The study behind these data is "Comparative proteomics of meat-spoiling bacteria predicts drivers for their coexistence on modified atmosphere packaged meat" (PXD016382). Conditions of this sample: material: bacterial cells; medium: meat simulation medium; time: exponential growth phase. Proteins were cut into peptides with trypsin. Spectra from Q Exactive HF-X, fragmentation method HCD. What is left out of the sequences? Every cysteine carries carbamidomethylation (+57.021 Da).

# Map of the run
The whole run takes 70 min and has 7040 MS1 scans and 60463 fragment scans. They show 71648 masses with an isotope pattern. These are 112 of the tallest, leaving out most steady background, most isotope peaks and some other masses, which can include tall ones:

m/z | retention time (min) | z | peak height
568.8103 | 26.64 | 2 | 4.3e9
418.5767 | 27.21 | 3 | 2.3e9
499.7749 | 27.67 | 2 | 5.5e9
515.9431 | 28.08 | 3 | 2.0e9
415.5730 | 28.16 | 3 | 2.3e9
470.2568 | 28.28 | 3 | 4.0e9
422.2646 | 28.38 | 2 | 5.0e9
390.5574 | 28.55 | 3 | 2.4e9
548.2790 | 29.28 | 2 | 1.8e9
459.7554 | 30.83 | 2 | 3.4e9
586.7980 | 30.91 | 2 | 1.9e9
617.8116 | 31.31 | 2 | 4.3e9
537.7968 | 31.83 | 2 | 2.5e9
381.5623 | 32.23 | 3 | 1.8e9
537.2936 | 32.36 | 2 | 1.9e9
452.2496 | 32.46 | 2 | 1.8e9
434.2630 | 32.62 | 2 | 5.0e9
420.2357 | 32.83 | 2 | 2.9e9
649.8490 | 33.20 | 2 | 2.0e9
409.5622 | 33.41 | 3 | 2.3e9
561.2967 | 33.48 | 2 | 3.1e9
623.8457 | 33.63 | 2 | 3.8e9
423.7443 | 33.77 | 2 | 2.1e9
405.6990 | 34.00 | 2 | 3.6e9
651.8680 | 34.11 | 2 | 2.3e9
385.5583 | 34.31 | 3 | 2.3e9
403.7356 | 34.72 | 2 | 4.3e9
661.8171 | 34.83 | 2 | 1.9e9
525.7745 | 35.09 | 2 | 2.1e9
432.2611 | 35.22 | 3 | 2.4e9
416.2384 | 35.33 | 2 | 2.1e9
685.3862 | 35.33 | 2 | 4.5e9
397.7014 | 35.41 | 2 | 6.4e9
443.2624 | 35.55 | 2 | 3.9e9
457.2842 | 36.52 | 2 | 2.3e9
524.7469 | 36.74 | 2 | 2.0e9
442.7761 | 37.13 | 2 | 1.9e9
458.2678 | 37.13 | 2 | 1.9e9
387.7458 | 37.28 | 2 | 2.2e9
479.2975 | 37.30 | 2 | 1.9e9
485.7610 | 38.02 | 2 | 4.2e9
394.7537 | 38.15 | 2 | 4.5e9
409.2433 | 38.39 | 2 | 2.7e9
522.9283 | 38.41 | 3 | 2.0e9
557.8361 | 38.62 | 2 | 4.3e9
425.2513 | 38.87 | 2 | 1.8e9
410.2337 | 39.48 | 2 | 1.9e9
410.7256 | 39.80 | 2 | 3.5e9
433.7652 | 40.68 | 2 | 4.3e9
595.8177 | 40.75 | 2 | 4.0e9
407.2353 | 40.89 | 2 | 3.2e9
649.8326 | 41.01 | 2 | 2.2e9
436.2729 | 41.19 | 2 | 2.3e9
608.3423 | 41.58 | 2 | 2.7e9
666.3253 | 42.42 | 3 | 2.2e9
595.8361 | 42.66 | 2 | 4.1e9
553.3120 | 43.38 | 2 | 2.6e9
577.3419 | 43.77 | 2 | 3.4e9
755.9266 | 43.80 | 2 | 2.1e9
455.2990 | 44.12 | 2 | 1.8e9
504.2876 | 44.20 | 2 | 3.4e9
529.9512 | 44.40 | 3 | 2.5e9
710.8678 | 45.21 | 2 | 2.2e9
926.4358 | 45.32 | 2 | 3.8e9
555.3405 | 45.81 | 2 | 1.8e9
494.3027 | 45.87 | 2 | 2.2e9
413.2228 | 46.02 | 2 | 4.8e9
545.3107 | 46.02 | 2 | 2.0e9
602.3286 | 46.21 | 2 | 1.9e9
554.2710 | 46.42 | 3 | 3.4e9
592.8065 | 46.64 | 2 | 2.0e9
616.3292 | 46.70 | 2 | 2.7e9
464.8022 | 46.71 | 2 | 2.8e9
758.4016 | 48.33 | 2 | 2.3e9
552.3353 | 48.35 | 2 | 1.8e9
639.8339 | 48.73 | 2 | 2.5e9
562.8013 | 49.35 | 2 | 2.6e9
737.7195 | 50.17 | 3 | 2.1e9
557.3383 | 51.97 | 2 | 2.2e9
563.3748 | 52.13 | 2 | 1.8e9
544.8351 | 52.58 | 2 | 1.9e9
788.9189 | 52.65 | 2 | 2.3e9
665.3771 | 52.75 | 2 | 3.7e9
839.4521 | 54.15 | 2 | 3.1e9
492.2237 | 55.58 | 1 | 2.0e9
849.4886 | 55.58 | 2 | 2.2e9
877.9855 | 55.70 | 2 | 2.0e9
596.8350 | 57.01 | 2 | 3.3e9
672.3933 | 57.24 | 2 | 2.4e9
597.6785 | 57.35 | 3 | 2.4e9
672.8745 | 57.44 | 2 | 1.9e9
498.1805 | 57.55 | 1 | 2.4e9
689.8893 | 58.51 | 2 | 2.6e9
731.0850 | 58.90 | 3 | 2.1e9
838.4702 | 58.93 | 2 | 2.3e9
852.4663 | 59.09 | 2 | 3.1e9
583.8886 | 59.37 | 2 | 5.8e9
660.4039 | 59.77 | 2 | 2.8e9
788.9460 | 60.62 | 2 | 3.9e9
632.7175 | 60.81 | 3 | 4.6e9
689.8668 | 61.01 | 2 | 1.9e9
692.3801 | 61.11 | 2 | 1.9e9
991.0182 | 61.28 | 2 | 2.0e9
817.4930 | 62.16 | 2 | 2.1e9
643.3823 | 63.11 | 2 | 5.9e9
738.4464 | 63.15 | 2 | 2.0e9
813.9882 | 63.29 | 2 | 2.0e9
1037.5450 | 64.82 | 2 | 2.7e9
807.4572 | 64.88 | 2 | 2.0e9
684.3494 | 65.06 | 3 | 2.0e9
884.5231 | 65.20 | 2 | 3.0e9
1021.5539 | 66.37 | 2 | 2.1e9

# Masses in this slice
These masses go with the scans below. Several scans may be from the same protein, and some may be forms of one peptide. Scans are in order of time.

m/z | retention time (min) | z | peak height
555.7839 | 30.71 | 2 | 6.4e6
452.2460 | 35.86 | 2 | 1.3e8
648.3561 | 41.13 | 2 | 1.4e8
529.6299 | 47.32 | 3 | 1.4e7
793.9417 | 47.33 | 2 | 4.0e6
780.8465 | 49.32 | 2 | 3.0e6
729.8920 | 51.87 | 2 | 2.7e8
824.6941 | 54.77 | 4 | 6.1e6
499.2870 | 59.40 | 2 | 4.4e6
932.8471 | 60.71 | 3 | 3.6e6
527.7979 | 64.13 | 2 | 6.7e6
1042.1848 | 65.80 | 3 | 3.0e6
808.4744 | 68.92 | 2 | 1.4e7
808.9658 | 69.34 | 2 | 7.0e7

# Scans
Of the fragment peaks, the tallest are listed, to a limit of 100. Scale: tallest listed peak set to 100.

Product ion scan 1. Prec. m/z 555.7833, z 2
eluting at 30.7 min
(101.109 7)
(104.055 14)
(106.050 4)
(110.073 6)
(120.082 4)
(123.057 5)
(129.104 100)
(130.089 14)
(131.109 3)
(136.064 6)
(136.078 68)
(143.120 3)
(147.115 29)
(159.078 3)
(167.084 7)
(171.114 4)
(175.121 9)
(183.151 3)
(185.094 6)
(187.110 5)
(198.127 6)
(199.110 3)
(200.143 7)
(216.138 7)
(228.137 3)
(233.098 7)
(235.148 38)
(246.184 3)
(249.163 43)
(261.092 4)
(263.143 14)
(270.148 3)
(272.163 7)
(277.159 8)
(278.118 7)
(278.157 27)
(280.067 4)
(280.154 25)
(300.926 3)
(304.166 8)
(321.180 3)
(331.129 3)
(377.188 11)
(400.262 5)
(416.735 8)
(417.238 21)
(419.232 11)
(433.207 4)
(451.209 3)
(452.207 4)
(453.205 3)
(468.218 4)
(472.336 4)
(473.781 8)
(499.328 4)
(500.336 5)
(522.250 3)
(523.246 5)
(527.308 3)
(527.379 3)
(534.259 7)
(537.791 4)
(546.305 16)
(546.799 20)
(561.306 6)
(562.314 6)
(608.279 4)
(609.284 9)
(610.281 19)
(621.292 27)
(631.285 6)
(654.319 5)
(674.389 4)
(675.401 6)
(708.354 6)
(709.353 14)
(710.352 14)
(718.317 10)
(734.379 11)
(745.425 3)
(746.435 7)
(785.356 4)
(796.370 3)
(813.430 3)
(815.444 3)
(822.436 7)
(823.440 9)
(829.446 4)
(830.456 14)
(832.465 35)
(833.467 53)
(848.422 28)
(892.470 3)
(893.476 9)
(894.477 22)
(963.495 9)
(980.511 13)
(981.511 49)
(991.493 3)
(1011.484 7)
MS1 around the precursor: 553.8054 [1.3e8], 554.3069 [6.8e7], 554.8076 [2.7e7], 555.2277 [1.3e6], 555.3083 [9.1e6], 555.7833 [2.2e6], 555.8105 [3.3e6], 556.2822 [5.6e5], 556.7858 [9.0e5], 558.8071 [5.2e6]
Peak labels:
Imm-K: 101.11
y1-H2O+: 129.10
y1-NH3+: 130.09
Imm-Y: 136.08
y1+: 147.12
a2+: 235.15
b2+: 263.14
b3+: 377.19
y4+: 419.23
y5+: 534.26
y6+: 621.29
y7+: 734.38
y8+: 848.42
y9+: 1011.48
Rank 1: VYNISDGNTK
Certainty: 0.99
Source protein: Glycosyltransferase (BTBSAS_20197, A0A1D2KT39)
Further peaks fit a co-eluting peptide: YISALKEER [z=2] - y1+ 175.12, b2+ 277.16, y2+ 304.17, y3+ 433.21, y4+ 561.31, y5+ 674.39, y7+ 832.47

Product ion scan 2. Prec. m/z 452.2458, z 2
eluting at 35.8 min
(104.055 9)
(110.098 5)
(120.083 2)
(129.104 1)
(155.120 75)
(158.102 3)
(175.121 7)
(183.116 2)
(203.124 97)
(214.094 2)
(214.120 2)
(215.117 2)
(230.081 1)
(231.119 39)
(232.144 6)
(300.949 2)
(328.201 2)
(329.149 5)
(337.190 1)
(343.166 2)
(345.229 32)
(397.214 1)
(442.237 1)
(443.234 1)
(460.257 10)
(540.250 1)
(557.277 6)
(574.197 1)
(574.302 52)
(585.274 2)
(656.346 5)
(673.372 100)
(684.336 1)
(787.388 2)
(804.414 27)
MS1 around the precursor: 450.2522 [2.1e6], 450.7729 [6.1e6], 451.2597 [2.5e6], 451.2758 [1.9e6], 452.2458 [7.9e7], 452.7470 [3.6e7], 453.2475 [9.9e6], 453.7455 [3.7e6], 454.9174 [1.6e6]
Peak labels:
Imm-M: 104.06
y1+: 175.12
a2+: 203.12
internal-VN: 214.12
y2-NH3+: 215.12
internal-ND: 230.08
b2+: 231.12
y2+: 232.14
y3-NH3+: 328.20
internal-VND: 329.15
y6++: 337.19
internal-NDL: 343.17
y3+: 345.23
internal-VNDL: 442.24
y4+: 460.26
y5-NH3+: 557.28
y5+: 574.30
y6-NH3+: 656.35
y6+: 673.37
y7-NH3+: 787.39
y7+: 804.41
Rank 1: VMVNDLGR
Certainty: 0.99
Source protein: Translation initiation factor IF-2 (infB, A0A1D2K5S3)

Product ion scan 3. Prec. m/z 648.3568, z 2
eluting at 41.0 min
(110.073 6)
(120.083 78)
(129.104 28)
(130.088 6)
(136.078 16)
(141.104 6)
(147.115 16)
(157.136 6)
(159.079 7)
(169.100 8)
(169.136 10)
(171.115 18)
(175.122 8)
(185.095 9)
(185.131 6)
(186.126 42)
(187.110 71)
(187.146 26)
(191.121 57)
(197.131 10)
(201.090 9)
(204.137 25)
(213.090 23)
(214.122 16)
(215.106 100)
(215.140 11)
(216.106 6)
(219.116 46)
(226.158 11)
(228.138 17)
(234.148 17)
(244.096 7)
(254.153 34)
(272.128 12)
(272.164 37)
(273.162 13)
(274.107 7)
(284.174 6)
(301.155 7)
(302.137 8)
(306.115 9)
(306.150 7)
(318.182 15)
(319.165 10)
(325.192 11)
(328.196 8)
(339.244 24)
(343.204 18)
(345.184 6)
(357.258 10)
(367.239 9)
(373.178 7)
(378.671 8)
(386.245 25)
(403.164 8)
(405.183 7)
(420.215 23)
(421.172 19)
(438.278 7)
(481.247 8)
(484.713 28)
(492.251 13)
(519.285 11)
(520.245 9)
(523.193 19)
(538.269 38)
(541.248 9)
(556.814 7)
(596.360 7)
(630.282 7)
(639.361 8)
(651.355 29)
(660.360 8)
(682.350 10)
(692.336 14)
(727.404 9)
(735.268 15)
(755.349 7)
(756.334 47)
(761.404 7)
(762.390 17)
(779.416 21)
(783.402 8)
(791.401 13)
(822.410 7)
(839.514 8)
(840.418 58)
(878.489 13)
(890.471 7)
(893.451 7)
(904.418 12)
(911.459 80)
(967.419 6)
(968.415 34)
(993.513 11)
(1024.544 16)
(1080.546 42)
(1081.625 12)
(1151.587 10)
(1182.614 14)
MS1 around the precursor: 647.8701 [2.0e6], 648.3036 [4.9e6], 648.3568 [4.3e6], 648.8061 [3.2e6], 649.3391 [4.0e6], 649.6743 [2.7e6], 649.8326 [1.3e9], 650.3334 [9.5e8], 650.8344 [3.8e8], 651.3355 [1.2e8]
Peak labels:
y1-H2O+: 129.10
y1-NH3+: 130.09
Imm-Y: 136.08
y1+: 147.12
b2+: 171.12
y2-H2O+: 186.13
y2-NH3+: 187.11
y2+: 204.14
b3-H2O+: 254.15
b3+: 272.16
internal-TDG: 274.11
y3-H2O+: 301.16
y3-NH3+: 302.14
y3+: 319.17
internal-GTIA: 343.20
b4-H2O+: 367.24
internal-VTDG: 373.18
y4+: 420.22
b5-H2O+: 438.28
y5+: 519.29
y6+: 682.35
y7+: 783.40
y8-H2O+: 822.41
y8+: 840.42
y9-H2O+: 893.45
y9+: 911.46
y10+: 1024.54
y12+: 1182.61
Rank 1: IGTIAGTYVTDGK
Certainty: 0.99
Source protein: Translation initiation factor IF-2 (infB, A0A1D2K5S3)

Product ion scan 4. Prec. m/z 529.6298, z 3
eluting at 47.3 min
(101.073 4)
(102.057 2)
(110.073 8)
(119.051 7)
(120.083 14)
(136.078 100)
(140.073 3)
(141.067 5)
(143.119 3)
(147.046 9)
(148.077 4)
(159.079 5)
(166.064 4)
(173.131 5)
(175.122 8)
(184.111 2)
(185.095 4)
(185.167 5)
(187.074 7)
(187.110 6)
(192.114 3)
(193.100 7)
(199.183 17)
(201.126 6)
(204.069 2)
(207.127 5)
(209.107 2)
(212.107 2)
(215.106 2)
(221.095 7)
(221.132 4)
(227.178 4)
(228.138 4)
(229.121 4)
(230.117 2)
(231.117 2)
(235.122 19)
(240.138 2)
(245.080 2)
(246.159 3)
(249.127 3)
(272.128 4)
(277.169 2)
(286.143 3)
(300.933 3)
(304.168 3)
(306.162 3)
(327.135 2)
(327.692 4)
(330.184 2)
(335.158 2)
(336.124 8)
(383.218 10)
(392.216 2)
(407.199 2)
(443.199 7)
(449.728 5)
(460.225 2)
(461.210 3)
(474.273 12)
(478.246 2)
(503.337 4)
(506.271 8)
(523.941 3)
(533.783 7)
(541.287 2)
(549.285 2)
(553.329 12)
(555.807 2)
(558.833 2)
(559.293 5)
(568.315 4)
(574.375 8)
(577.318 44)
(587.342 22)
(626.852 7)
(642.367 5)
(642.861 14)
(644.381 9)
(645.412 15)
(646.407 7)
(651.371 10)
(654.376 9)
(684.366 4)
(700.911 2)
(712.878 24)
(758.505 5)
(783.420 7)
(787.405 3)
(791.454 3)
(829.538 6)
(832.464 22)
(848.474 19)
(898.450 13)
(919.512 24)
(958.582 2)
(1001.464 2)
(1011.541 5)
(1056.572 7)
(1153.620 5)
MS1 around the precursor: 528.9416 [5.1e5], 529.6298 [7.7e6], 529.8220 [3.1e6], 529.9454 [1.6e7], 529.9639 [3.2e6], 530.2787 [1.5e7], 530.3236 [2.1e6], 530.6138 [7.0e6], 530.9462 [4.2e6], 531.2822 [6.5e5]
Peak labels:
Imm-Q: 101.07
Imm-E: 102.06
a2+: 159.08
b2+: 187.07
b3+: 286.14
y4+: 503.34
y11++: 558.83
y5+: 574.38
y12++: 587.34
y13-H2O++: 642.37
y13-NH3++: 642.86
y6+: 645.41
y13++: 651.37
y14++: 700.91
y7+: 758.51
y8+: 829.54
y9+: 958.58
Rank 1: ADVQGSAEALAASLRK
Certainty: 0.90
Source protein: Translation initiation factor IF-2 (infB, A0A1D2K5S3)
Further peaks fit a co-eluting peptide: YGDVPHAGFGLGLER [z=3] - y1+ 175.12, b2+ 221.10, y2+ 304.17, b3+ 336.12, y4+ 474.27, y6+ 644.38, y7+ 791.45, y8+ 848.47, y9+ 919.51, b10+ 1001.46, y10+ 1056.57

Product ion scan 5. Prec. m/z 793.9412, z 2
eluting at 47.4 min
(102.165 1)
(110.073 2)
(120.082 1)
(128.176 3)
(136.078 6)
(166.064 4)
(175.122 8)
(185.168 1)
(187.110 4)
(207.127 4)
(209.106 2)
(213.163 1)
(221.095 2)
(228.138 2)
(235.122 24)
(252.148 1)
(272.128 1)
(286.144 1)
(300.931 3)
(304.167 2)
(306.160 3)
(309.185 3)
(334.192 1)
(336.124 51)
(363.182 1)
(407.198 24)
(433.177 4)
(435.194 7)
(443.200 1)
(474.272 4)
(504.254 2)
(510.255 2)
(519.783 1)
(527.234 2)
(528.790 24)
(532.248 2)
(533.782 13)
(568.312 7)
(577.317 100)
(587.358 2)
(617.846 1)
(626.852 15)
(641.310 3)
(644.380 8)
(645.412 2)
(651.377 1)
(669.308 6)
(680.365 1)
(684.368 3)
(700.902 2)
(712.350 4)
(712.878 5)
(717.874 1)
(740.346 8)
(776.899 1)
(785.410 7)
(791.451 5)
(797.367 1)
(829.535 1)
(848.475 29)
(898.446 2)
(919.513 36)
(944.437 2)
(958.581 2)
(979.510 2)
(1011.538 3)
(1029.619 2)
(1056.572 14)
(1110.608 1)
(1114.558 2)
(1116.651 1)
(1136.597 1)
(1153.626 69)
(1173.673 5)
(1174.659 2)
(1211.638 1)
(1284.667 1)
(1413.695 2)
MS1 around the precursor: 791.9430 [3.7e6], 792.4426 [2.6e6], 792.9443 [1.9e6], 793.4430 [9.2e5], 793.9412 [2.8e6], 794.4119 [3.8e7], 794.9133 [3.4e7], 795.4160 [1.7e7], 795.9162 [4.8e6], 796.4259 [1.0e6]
Same neutral mass as scan 4, at another charge and at about the same time. Recurring here: that scan's b3+, y6+, y8+, y9+, y13++ and y14++.
Peak labels:
b3+: 286.14
y6+: 645.41
y13++: 651.38
y14++: 700.90
y8+: 829.54
y9+: 958.58
y10+: 1029.62
y11+: 1116.65
y12+: 1173.67
b14+: 1284.67
Rank 1: ADVQGSAEALAASLRK
Certainty: 0.90
Source protein: Translation initiation factor IF-2 (infB, A0A1D2K5S3)
Further peaks fit a co-eluting peptide: YGDVPHAGFGLGLER [z=2] - y1+ 175.12, b2+ 221.10, y2+ 304.17, b3+ 336.12, b4+ 435.19, y4+ 474.27, b5+ 532.25, y5+ 587.36, y6+ 644.38, b6+ 669.31, b7+ 740.35, y7+ 791.45, b8+ 797.37, y8+ 848.48, y9+ 919.51, b9+ 944.44, y10+ 1056.57, y11+ 1153.63, b14+ 1413.70

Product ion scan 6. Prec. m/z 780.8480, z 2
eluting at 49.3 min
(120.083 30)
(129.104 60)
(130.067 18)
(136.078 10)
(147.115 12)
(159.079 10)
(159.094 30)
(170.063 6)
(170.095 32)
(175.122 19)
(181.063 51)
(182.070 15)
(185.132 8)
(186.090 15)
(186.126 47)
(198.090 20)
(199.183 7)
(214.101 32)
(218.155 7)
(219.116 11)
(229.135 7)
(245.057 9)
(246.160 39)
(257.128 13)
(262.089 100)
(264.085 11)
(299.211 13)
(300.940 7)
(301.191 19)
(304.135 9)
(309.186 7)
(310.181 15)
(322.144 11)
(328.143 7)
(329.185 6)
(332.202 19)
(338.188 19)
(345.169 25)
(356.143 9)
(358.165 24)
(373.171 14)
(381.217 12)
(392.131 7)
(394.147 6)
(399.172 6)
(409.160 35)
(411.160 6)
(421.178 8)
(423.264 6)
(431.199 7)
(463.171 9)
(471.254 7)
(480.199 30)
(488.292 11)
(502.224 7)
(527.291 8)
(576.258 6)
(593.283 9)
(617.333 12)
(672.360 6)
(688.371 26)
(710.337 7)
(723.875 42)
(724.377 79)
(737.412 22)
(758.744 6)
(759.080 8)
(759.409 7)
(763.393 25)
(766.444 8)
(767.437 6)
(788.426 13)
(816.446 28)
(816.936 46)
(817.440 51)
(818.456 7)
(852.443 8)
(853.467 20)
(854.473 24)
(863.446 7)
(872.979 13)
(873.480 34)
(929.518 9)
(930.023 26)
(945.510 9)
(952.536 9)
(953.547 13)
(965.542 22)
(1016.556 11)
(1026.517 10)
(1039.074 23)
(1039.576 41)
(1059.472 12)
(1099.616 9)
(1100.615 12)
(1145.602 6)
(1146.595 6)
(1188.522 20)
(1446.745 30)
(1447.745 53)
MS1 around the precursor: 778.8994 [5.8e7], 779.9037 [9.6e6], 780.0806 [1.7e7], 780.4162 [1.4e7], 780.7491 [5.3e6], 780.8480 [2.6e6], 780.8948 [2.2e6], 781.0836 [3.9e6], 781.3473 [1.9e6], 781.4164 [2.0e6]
Peak labels:
y1-H2O+: 129.10
Imm-Y: 136.08
y1+: 147.12
Imm-W: 159.09
y2+: 218.16
a2+: 345.17
b2+: 373.17
y3+: 381.22
b3+: 502.22
y6+: 710.34
y9+: 1059.47
y10+: 1188.52
Rank 1: WWEEGYDDVYAK
Certainty: 0.90
Source protein: Glycosyltransferase (BTBSAS_20197, A0A1D2KT39)

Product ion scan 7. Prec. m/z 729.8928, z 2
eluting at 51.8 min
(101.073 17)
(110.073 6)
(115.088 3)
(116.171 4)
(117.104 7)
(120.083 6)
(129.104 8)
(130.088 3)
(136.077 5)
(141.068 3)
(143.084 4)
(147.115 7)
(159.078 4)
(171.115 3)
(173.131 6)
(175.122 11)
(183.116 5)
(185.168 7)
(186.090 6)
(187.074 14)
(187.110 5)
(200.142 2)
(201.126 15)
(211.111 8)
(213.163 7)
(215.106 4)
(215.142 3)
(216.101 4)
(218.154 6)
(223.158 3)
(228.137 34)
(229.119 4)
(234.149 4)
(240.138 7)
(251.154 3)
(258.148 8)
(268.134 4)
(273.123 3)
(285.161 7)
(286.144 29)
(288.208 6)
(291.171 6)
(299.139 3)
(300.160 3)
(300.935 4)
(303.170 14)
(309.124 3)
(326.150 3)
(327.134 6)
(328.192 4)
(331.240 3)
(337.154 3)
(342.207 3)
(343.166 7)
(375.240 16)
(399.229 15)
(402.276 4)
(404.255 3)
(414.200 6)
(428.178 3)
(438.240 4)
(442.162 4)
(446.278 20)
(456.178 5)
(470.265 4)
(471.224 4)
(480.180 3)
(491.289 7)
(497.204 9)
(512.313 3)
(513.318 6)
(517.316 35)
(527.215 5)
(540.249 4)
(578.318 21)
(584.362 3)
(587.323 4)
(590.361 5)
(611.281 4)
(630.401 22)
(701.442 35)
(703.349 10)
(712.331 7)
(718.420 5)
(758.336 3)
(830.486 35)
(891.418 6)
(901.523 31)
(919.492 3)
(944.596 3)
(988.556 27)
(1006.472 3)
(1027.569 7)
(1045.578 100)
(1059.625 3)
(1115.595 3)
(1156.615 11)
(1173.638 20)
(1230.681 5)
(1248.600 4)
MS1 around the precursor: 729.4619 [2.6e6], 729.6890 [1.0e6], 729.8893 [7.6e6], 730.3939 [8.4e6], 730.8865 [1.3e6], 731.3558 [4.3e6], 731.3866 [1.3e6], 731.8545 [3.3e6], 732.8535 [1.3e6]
Relative to scan 4, the neutral mass is about 128.10 Da lighter. Recurring here: that scan's b2+ and b3+. Moved by the same mass: that scan's y4+ to 375.24 (y3+ here), y5+ to 446.28 (y4+ here), y6+ to 517.32 (y5+ here), y7+ to 630.40 (y6+ here), y8+ to 701.44 (y7+ here).
Peak labels:
Imm-Q: 101.07
internal-AA-CO: 115.09
internal-AA: 143.08
a2+: 159.08
internal-SL-CO: 173.13
y1+: 175.12
internal-SL-H2O: 183.12
internal-QG: 186.09
b2+: 187.07
internal-DV-CO: 187.11
internal-VQ-CO: 200.14
internal-SL: 201.13
internal-DV: 215.11
internal-GSA: 216.10
internal-VQ: 228.14
a3+: 258.15
b3-H2O+: 268.13
internal-QGS: 273.12
internal-VQG: 285.16
b3+: 286.14
y2+: 288.21
internal-DVQ: 343.17
y3+: 375.24
b4+: 414.20
y4+: 446.28
b5+: 471.22
y5+: 517.32
b6-H2O+: 540.25
y12-H2O++: 578.32
y12++: 587.32
b7-H2O+: 611.28
y6+: 630.40
y7+: 701.44
b8+: 758.34
y8+: 830.49
y9+: 901.52
y10+: 988.56
y11-H2O+: 1027.57
y11+: 1045.58
y12-NH3+: 1156.62
y12+: 1173.64
Rank 1: ADVQGSAEALAASLR
Certainty: 0.99
Source protein: Translation initiation factor IF-2 (infB, A0A1D2K5S3)
Further peaks fit a co-eluting peptide: EVGNDILQVSGLSK [z=2] - y1+ 147.12, y2+ 234.15, y4+ 404.26, y5+ 491.29, y6+ 590.36, y7+ 718.42, y9+ 944.60, y10+ 1059.63, y12+ 1230.68

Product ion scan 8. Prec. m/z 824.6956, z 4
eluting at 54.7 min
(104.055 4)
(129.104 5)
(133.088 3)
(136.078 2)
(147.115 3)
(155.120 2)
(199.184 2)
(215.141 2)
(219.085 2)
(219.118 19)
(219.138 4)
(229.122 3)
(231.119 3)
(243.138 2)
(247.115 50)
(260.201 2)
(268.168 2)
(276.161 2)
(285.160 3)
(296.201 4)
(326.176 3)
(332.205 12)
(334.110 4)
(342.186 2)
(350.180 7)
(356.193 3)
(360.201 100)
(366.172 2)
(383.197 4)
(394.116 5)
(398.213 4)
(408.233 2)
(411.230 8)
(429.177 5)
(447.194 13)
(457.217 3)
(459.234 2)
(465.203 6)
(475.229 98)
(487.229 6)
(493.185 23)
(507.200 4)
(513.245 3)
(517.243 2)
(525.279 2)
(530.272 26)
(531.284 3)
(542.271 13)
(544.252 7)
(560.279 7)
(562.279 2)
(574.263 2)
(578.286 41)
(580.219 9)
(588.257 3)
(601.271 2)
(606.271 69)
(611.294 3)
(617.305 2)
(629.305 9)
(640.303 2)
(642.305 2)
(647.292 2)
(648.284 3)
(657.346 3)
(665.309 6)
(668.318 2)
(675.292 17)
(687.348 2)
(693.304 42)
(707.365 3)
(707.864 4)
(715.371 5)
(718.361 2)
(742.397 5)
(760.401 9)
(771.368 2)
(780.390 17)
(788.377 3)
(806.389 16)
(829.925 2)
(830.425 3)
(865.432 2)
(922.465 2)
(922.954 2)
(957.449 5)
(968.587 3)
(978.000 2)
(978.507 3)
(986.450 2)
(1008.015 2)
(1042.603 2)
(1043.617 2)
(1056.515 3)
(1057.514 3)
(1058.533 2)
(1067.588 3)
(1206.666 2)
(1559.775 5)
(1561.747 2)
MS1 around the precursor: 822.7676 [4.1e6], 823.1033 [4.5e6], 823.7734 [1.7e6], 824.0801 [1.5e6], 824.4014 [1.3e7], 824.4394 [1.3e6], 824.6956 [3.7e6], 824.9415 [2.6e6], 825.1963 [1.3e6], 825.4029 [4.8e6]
Peak labels:
y1-H2O+: 129.10
y1+: 147.12
y2+: 276.16
b9-H2O++: 411.23
y14++: 780.39
y15++: 829.93
b25+++: 830.43
y16++: 865.43
y17++: 922.95
y19++: 1008.02
y20++: 1058.53
b11+: 1067.59
y14+: 1559.78
Rank 1: VKTAGPSTPVEITGLN[Deamidated]AVPQAGDHFVVFADEK
Certainty: 0.35
Competing matches: VKTAGPSTPVEITGLNAVPQAGDHFVVFADEK isolated at M+1 (confidence 0.35)
Source protein: Translation initiation factor IF-2 (infB, A0A1D2K5S3), if the peptide is right

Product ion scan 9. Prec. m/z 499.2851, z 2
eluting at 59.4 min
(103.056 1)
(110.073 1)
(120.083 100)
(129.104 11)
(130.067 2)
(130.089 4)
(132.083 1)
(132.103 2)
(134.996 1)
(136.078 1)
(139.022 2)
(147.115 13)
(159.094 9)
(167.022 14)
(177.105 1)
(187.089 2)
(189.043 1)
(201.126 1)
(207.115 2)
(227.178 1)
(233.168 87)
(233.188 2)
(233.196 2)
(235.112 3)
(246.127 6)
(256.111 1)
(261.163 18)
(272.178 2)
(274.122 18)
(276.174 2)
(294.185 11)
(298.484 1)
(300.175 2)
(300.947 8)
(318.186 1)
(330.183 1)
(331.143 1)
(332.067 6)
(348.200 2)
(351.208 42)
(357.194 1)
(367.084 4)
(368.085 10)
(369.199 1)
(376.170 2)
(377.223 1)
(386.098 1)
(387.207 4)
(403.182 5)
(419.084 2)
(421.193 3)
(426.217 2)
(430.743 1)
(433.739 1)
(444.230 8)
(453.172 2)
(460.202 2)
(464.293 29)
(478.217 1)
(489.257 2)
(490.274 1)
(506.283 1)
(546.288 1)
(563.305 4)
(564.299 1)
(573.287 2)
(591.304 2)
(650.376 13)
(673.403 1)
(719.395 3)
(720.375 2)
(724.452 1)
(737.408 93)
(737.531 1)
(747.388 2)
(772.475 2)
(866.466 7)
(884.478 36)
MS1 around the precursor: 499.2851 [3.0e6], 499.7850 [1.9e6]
Peak labels:
Imm-F: 120.08
y1-H2O+: 129.10
y1-NH3+: 130.09
y1+: 147.12
Imm-W: 159.09
internal-FS-CO: 207.12
a2+: 233.17
internal-FS: 235.11
internal-SW-CO: 246.13
internal-SW-H2O: 256.11
b2+: 261.16
internal-WI-CO: 272.18
internal-SW: 274.12
y2-H2O+: 276.17
y2+: 294.19
internal-WI: 300.18
internal-IGF: 318.19
b3-H2O+: 330.18
b3+: 348.20
y3+: 351.21
internal-SWI-H2O: 369.20
internal-SWI: 387.21
internal-FSW-H2O: 403.18
internal-FSW: 421.19
y7-H2O++: 433.74
internal-SWIG: 444.23
y4+: 464.29
y5+: 650.38
y6-H2O+: 719.40
y6-NH3+: 720.38
y6+: 737.41
y7-H2O+: 866.47
y7+: 884.48
Rank 1: LFSWIGFK
Certainty: 0.99
Source protein: Glycosyltransferase (BTBSAS_20197, A0A1D2KT39)

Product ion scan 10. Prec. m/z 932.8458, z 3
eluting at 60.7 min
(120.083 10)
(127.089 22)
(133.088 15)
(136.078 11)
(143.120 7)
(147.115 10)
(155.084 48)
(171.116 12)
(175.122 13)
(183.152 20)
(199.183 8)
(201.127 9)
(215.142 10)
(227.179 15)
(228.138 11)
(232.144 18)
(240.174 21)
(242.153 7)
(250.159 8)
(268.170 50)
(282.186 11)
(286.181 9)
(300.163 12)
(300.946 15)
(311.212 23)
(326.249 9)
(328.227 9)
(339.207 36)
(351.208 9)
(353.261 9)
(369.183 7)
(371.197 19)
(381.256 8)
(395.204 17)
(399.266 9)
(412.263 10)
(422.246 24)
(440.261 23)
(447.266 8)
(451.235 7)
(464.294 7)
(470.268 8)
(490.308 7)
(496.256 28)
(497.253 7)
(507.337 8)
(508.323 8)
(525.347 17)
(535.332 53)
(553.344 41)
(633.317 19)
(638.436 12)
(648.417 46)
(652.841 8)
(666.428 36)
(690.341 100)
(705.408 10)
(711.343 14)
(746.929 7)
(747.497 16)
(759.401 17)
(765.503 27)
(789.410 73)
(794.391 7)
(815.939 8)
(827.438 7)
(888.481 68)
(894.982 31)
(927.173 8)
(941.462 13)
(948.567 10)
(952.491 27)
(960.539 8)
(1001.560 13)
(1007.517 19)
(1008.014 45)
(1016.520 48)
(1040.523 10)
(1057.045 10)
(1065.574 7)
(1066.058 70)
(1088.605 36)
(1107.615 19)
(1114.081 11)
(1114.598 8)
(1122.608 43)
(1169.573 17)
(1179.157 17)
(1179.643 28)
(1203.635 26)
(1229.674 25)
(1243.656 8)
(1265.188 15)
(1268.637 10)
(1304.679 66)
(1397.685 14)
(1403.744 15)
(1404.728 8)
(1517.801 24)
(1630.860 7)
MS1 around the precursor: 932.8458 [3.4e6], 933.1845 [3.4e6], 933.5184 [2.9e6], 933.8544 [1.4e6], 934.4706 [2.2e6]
Peak labels:
a2+: 127.09
Imm-Y: 136.08
b2+: 155.08
y1+: 175.12
internal-LL-CO: 199.18
internal-VT: 201.13
internal-TL: 215.14
internal-LL: 227.18
internal-VQ: 228.14
y2+: 232.14
a3+: 240.17
b3-H2O+: 250.16
b3+: 268.17
internal-PIA: 282.19
internal-IAT: 286.18
a4+: 311.21
internal-LLV: 326.25
internal-TLL: 328.23
b4+: 339.21
y3+: 395.20
internal-IATL: 399.27
a5+: 412.26
b5-H2O+: 422.25
b5+: 440.26
y4+: 496.26
a6+: 525.35
b6-H2O+: 535.33
b6+: 553.34
y5+: 633.32
a7+: 638.44
b7-H2O+: 648.42
y12++: 652.84
b7+: 666.43
y6+: 690.34
b8-H2O+: 747.50
y14++: 759.40
b8+: 765.50
y7+: 789.41
y15++: 815.94
y8+: 888.48
y17++: 894.98
parent-NH3+++: 927.17
y18++: 952.49
y9+: 1001.56
y19-H2O++: 1007.52
y19-NH3++: 1008.01
y19++: 1016.52
y20-H2O++: 1057.05
y20++: 1066.06
y10+: 1088.61
y21-NH3++: 1114.08
y21++: 1122.61
y22++: 1179.16
y11+: 1203.64
y23++: 1229.67
y24++: 1265.19
y12+: 1304.68
y13+: 1403.74
y14+: 1517.80
y15+: 1630.86
Rank 1: GPIATLLVQDGTLNVTDSIVVGHTYGR
Certainty: 0.99
Source protein: Translation initiation factor IF-2 (infB, A0A1D2K5S3)
Further peaks fit a co-eluting peptide: GNPTVEVEVFTEAGGFGR [z=2] - y8+ 794.39, y9+ 941.46, y11+ 1169.57, y12+ 1268.64, y13+ 1397.69

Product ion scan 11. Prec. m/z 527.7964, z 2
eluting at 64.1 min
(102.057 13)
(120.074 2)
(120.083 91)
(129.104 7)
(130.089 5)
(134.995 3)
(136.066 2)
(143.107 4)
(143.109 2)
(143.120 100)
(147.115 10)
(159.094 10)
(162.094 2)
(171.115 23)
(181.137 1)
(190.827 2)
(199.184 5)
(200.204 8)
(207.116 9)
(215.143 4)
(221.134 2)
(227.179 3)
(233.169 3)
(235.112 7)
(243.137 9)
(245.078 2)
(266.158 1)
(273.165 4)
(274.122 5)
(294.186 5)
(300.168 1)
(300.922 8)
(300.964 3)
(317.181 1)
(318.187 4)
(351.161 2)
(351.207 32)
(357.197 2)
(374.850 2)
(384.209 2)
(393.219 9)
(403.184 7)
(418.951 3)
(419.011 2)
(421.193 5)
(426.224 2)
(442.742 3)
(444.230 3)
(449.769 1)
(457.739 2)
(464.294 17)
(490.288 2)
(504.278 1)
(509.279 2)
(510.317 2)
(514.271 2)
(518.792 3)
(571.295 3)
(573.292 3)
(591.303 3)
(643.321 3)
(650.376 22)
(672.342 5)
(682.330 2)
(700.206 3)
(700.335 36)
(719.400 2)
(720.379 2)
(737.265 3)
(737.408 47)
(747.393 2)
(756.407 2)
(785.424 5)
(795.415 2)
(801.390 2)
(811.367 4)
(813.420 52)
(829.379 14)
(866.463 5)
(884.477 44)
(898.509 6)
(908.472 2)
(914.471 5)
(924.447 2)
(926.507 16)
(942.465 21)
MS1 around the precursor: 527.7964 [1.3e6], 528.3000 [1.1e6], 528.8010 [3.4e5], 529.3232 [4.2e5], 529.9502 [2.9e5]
Compared with scan 9, this peptide measures about 57.02 Da heavier. Shared peaks include scan 9's y1+, y2+, y3+, y4+, y5+, y6+ and y7+. Shifted by that mass: scan 9's b2+ to 318.19 (b3+ here).
Peak labels:
Imm-F: 120.08
y1-H2O+: 129.10
y1-NH3+: 130.09
a2+: 143.12
y1+: 147.12
Imm-W: 159.09
b2+: 171.12
internal-FS-CO: 207.12
internal-FS: 235.11
internal-SW: 274.12
y2+: 294.19
y5-NH3++: 317.18
b3+: 318.19
y3+: 351.21
internal-WIG: 357.20
internal-FSW-H2O: 403.18
internal-FSW: 421.19
y7++: 442.74
internal-SWIG: 444.23
y4+: 464.29
parent-H2O++: 518.79
b5-H2O+: 573.29
b5+: 591.30
y5+: 650.38
y6-H2O+: 719.40
y6-NH3+: 720.38
y6+: 737.41
y7-H2O+: 866.46
y7+: 884.48
b8+: 908.47
Rank 1: GLFSWIGFK
Certainty: 0.99
Source protein: Glycosyltransferase (BTBSAS_20197, A0A1D2KT39)

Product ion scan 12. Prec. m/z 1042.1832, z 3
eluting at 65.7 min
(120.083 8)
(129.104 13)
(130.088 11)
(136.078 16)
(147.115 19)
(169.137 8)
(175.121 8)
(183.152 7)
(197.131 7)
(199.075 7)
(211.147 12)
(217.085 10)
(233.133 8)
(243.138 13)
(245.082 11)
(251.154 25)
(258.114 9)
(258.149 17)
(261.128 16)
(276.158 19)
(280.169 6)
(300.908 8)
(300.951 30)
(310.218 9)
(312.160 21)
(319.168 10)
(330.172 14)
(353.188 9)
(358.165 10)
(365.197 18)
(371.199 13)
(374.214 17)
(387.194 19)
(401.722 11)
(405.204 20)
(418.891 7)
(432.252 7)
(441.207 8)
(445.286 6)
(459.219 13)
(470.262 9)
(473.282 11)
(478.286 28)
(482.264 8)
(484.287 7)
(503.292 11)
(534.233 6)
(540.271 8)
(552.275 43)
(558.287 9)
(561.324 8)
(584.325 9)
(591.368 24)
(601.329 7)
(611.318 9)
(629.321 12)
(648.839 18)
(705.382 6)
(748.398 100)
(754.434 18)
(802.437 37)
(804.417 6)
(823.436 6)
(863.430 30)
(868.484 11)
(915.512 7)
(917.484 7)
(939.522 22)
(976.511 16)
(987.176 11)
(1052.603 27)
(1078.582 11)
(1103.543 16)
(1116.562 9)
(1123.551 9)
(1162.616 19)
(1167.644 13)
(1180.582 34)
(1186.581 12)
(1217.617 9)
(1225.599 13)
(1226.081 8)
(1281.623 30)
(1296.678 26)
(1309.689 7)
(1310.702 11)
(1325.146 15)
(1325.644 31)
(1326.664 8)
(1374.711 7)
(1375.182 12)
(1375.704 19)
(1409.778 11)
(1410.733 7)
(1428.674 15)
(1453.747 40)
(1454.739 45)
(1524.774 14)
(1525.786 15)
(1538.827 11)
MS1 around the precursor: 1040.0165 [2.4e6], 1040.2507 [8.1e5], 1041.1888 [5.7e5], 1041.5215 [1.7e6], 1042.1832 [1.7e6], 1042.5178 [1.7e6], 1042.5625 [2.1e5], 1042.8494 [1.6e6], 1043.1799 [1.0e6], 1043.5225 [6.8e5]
Peak labels:
Imm-F: 120.08
y1-H2O+: 129.10
y1-NH3+: 130.09
Imm-Y: 136.08
y1+: 147.12
internal-PV-CO: 169.14
internal-PV: 197.13
internal-ES-H2O: 199.08
internal-ES: 217.09
internal-EI: 243.14
internal-DE: 245.08
b2+: 251.15
y2-H2O+: 258.15
y2+: 276.16
internal-DPV: 312.16
internal-IES: 330.17
internal-IDE: 358.17
b3+: 365.20
y3-H2O+: 387.19
y3+: 405.20
internal-EIES: 459.22
b8++: 470.26
b4+: 478.29
y4+: 552.28
b10++: 584.33
b5+: 591.37
b11++: 648.84
b12++: 705.38
y6+: 748.40
b6+: 754.43
b14-H2O++: 804.42
y7+: 863.43
b7+: 868.48
b8+: 939.52
y8+: 976.51
b9+: 1052.60
y9+: 1123.55
b10+: 1167.64
y10+: 1180.58
y11-CH4SO+: 1217.62
y11+: 1281.62
b11+: 1296.68
y25-H2O++: 1428.67
Rank 1: LHNIIYNAIDEIESAM[Oxidation]TGM[Oxidation]LDPVFEEK
Certainty: 0.99
Source protein: Translation initiation factor IF-2 (infB, A0A1D2K5S3)

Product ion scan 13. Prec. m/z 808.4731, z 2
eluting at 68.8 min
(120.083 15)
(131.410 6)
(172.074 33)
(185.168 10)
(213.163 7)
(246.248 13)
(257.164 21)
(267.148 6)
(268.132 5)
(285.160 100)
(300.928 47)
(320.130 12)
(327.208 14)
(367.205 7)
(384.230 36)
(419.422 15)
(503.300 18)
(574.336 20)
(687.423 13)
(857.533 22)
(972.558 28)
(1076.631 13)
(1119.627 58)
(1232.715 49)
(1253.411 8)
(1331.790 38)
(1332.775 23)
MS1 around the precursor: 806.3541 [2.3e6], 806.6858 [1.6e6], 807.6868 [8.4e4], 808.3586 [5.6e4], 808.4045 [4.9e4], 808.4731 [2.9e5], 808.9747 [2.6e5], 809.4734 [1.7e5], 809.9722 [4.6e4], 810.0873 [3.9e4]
Peak labels:
Imm-F: 120.08
b2+: 172.07
internal-IV-CO: 185.17
internal-IV: 213.16
a3+: 257.16
b3-H2O+: 267.15
b3-NH3+: 268.13
b3+: 285.16
internal-FDG: 320.13
b4-NH3+: 367.21
b4+: 384.23
y4+: 503.30
y5+: 574.34
y6+: 687.42
y8+: 857.53
y9+: 972.56
y10+: 1119.63
y11+: 1232.72
y12+: 1331.79
Rank 1: NGIVIFDGLLASLQR
Certainty: 0.99
Source protein: Translation initiation factor IF-2 (infB, A0A1D2K5S3)

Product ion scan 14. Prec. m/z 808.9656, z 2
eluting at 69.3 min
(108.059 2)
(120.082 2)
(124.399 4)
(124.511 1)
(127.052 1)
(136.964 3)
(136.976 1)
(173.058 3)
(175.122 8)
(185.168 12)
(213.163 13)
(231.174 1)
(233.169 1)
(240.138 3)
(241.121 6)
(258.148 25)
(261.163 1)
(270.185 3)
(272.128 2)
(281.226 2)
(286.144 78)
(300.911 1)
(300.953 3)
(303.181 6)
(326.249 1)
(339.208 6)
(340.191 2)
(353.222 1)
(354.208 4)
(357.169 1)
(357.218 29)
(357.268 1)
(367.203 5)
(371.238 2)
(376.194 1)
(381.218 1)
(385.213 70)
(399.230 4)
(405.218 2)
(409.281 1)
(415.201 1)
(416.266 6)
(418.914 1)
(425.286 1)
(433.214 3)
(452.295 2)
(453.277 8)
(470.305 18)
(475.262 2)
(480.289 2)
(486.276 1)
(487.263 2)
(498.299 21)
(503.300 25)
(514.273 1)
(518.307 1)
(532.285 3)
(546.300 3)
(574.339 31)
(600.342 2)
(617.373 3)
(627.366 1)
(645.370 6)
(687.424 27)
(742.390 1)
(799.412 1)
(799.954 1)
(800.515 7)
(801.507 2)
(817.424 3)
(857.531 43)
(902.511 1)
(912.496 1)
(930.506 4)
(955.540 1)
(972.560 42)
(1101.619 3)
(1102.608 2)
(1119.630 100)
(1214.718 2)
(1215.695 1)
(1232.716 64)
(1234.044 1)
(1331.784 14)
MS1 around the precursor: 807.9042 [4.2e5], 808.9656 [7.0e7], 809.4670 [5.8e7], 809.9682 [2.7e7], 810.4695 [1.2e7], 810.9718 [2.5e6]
Against scan 13, the neutral mass is about 0.98 Da heavier. The peaks in common include that scan's y4+, y5+, y6+, y8+, y9+, y10+, y11+ and y12+. Moved by the same mass: scan 13's b2+ to 173.06, b3+ to 286.14, b4+ to 385.21.
Peak labels:
Imm-F: 120.08
b2+: 173.06
y1+: 175.12
internal-IV-CO: 185.17
internal-IV: 213.16
internal-IF-CO: 233.17
a3+: 258.15
internal-IF: 261.16
internal-GIV: 270.19
b3+: 286.14
y2+: 303.18
internal-IVI: 326.25
a4+: 357.22
b4-H2O+: 367.20
internal-IFD: 376.19
b4+: 385.21
internal-DGLL: 399.23
y3+: 416.27
internal-IFDG: 433.21
a5+: 470.31
internal-VIFD: 475.26
b5-H2O+: 480.29
y4-NH3+: 486.28
b5+: 498.30
y4+: 503.30
y5+: 574.34
a6+: 617.37
b6+: 645.37
y6+: 687.42
b7-H2O+: 742.39
b8-H2O+: 799.41
parent-H2O++: 799.95
y7+: 800.52
b8+: 817.42
y8+: 857.53
a9+: 902.51
b9-H2O+: 912.50
b9+: 930.51
y9-NH3+: 955.54
y9+: 972.56
y10-H2O+: 1101.62
y10-NH3+: 1102.61
y10+: 1119.63
y11-NH3+: 1215.70
y11+: 1232.72
y12+: 1331.78
Rank 1: N[Deamidated]GIVIFDGLLASLQR
Certainty: 0.99
Source protein: Translation initiation factor IF-2 (infB, A0A1D2K5S3)

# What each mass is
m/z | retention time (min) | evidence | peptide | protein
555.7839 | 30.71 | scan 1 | VYNISDGNTK | Glycosyltransferase (A0A1D2KT39)
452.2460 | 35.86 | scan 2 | VMVNDLGR | infB
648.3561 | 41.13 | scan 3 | IGTIAGTYVTDGK | infB
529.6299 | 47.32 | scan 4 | ADVQGSAEALAASLRK | infB
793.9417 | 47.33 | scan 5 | ADVQGSAEALAASLRK | infB
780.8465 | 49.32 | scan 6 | WWEEGYDDVYAK | Glycosyltransferase (A0A1D2KT39)
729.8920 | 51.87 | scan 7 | ADVQGSAEALAASLR | infB
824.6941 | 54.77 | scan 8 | VKTAGPSTPVEITGLN[Deamidated]AVPQAGDHFVVFADEK (only a guess) | infB, if the peptide is right
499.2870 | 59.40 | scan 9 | LFSWIGFK | Glycosyltransferase (A0A1D2KT39)
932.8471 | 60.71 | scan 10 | GPIATLLVQDGTLNVTDSIVVGHTYGR | infB
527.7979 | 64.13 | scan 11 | GLFSWIGFK | Glycosyltransferase (A0A1D2KT39)
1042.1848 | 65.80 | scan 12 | LHNIIYNAIDEIESAM[Oxidation]TGM[Oxidation]LDPVFEEK | infB
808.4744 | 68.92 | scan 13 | NGIVIFDGLLASLQR | infB
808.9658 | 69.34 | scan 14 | N[Deamidated]GIVIFDGLLASLQR | infB

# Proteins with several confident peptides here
- Scans 1, 6, 9 and 11: 4 peptides of Glycosyltransferase (BTBSAS_20197, A0A1D2KT39). These scans cover residues 110-121, 181-189 and 311-320 of its 321 residues.
- Scans 2, 3, 4, 5, 7, 10, 12, 13 and 14: 7 peptides of Translation initiation factor IF-2 (infB, A0A1D2K5S3). These scans cover residues 465-491, 494-501, 581-596, 653-679, 695-707 and 719-733 of its 777 residues. Scan 8 may belong here too.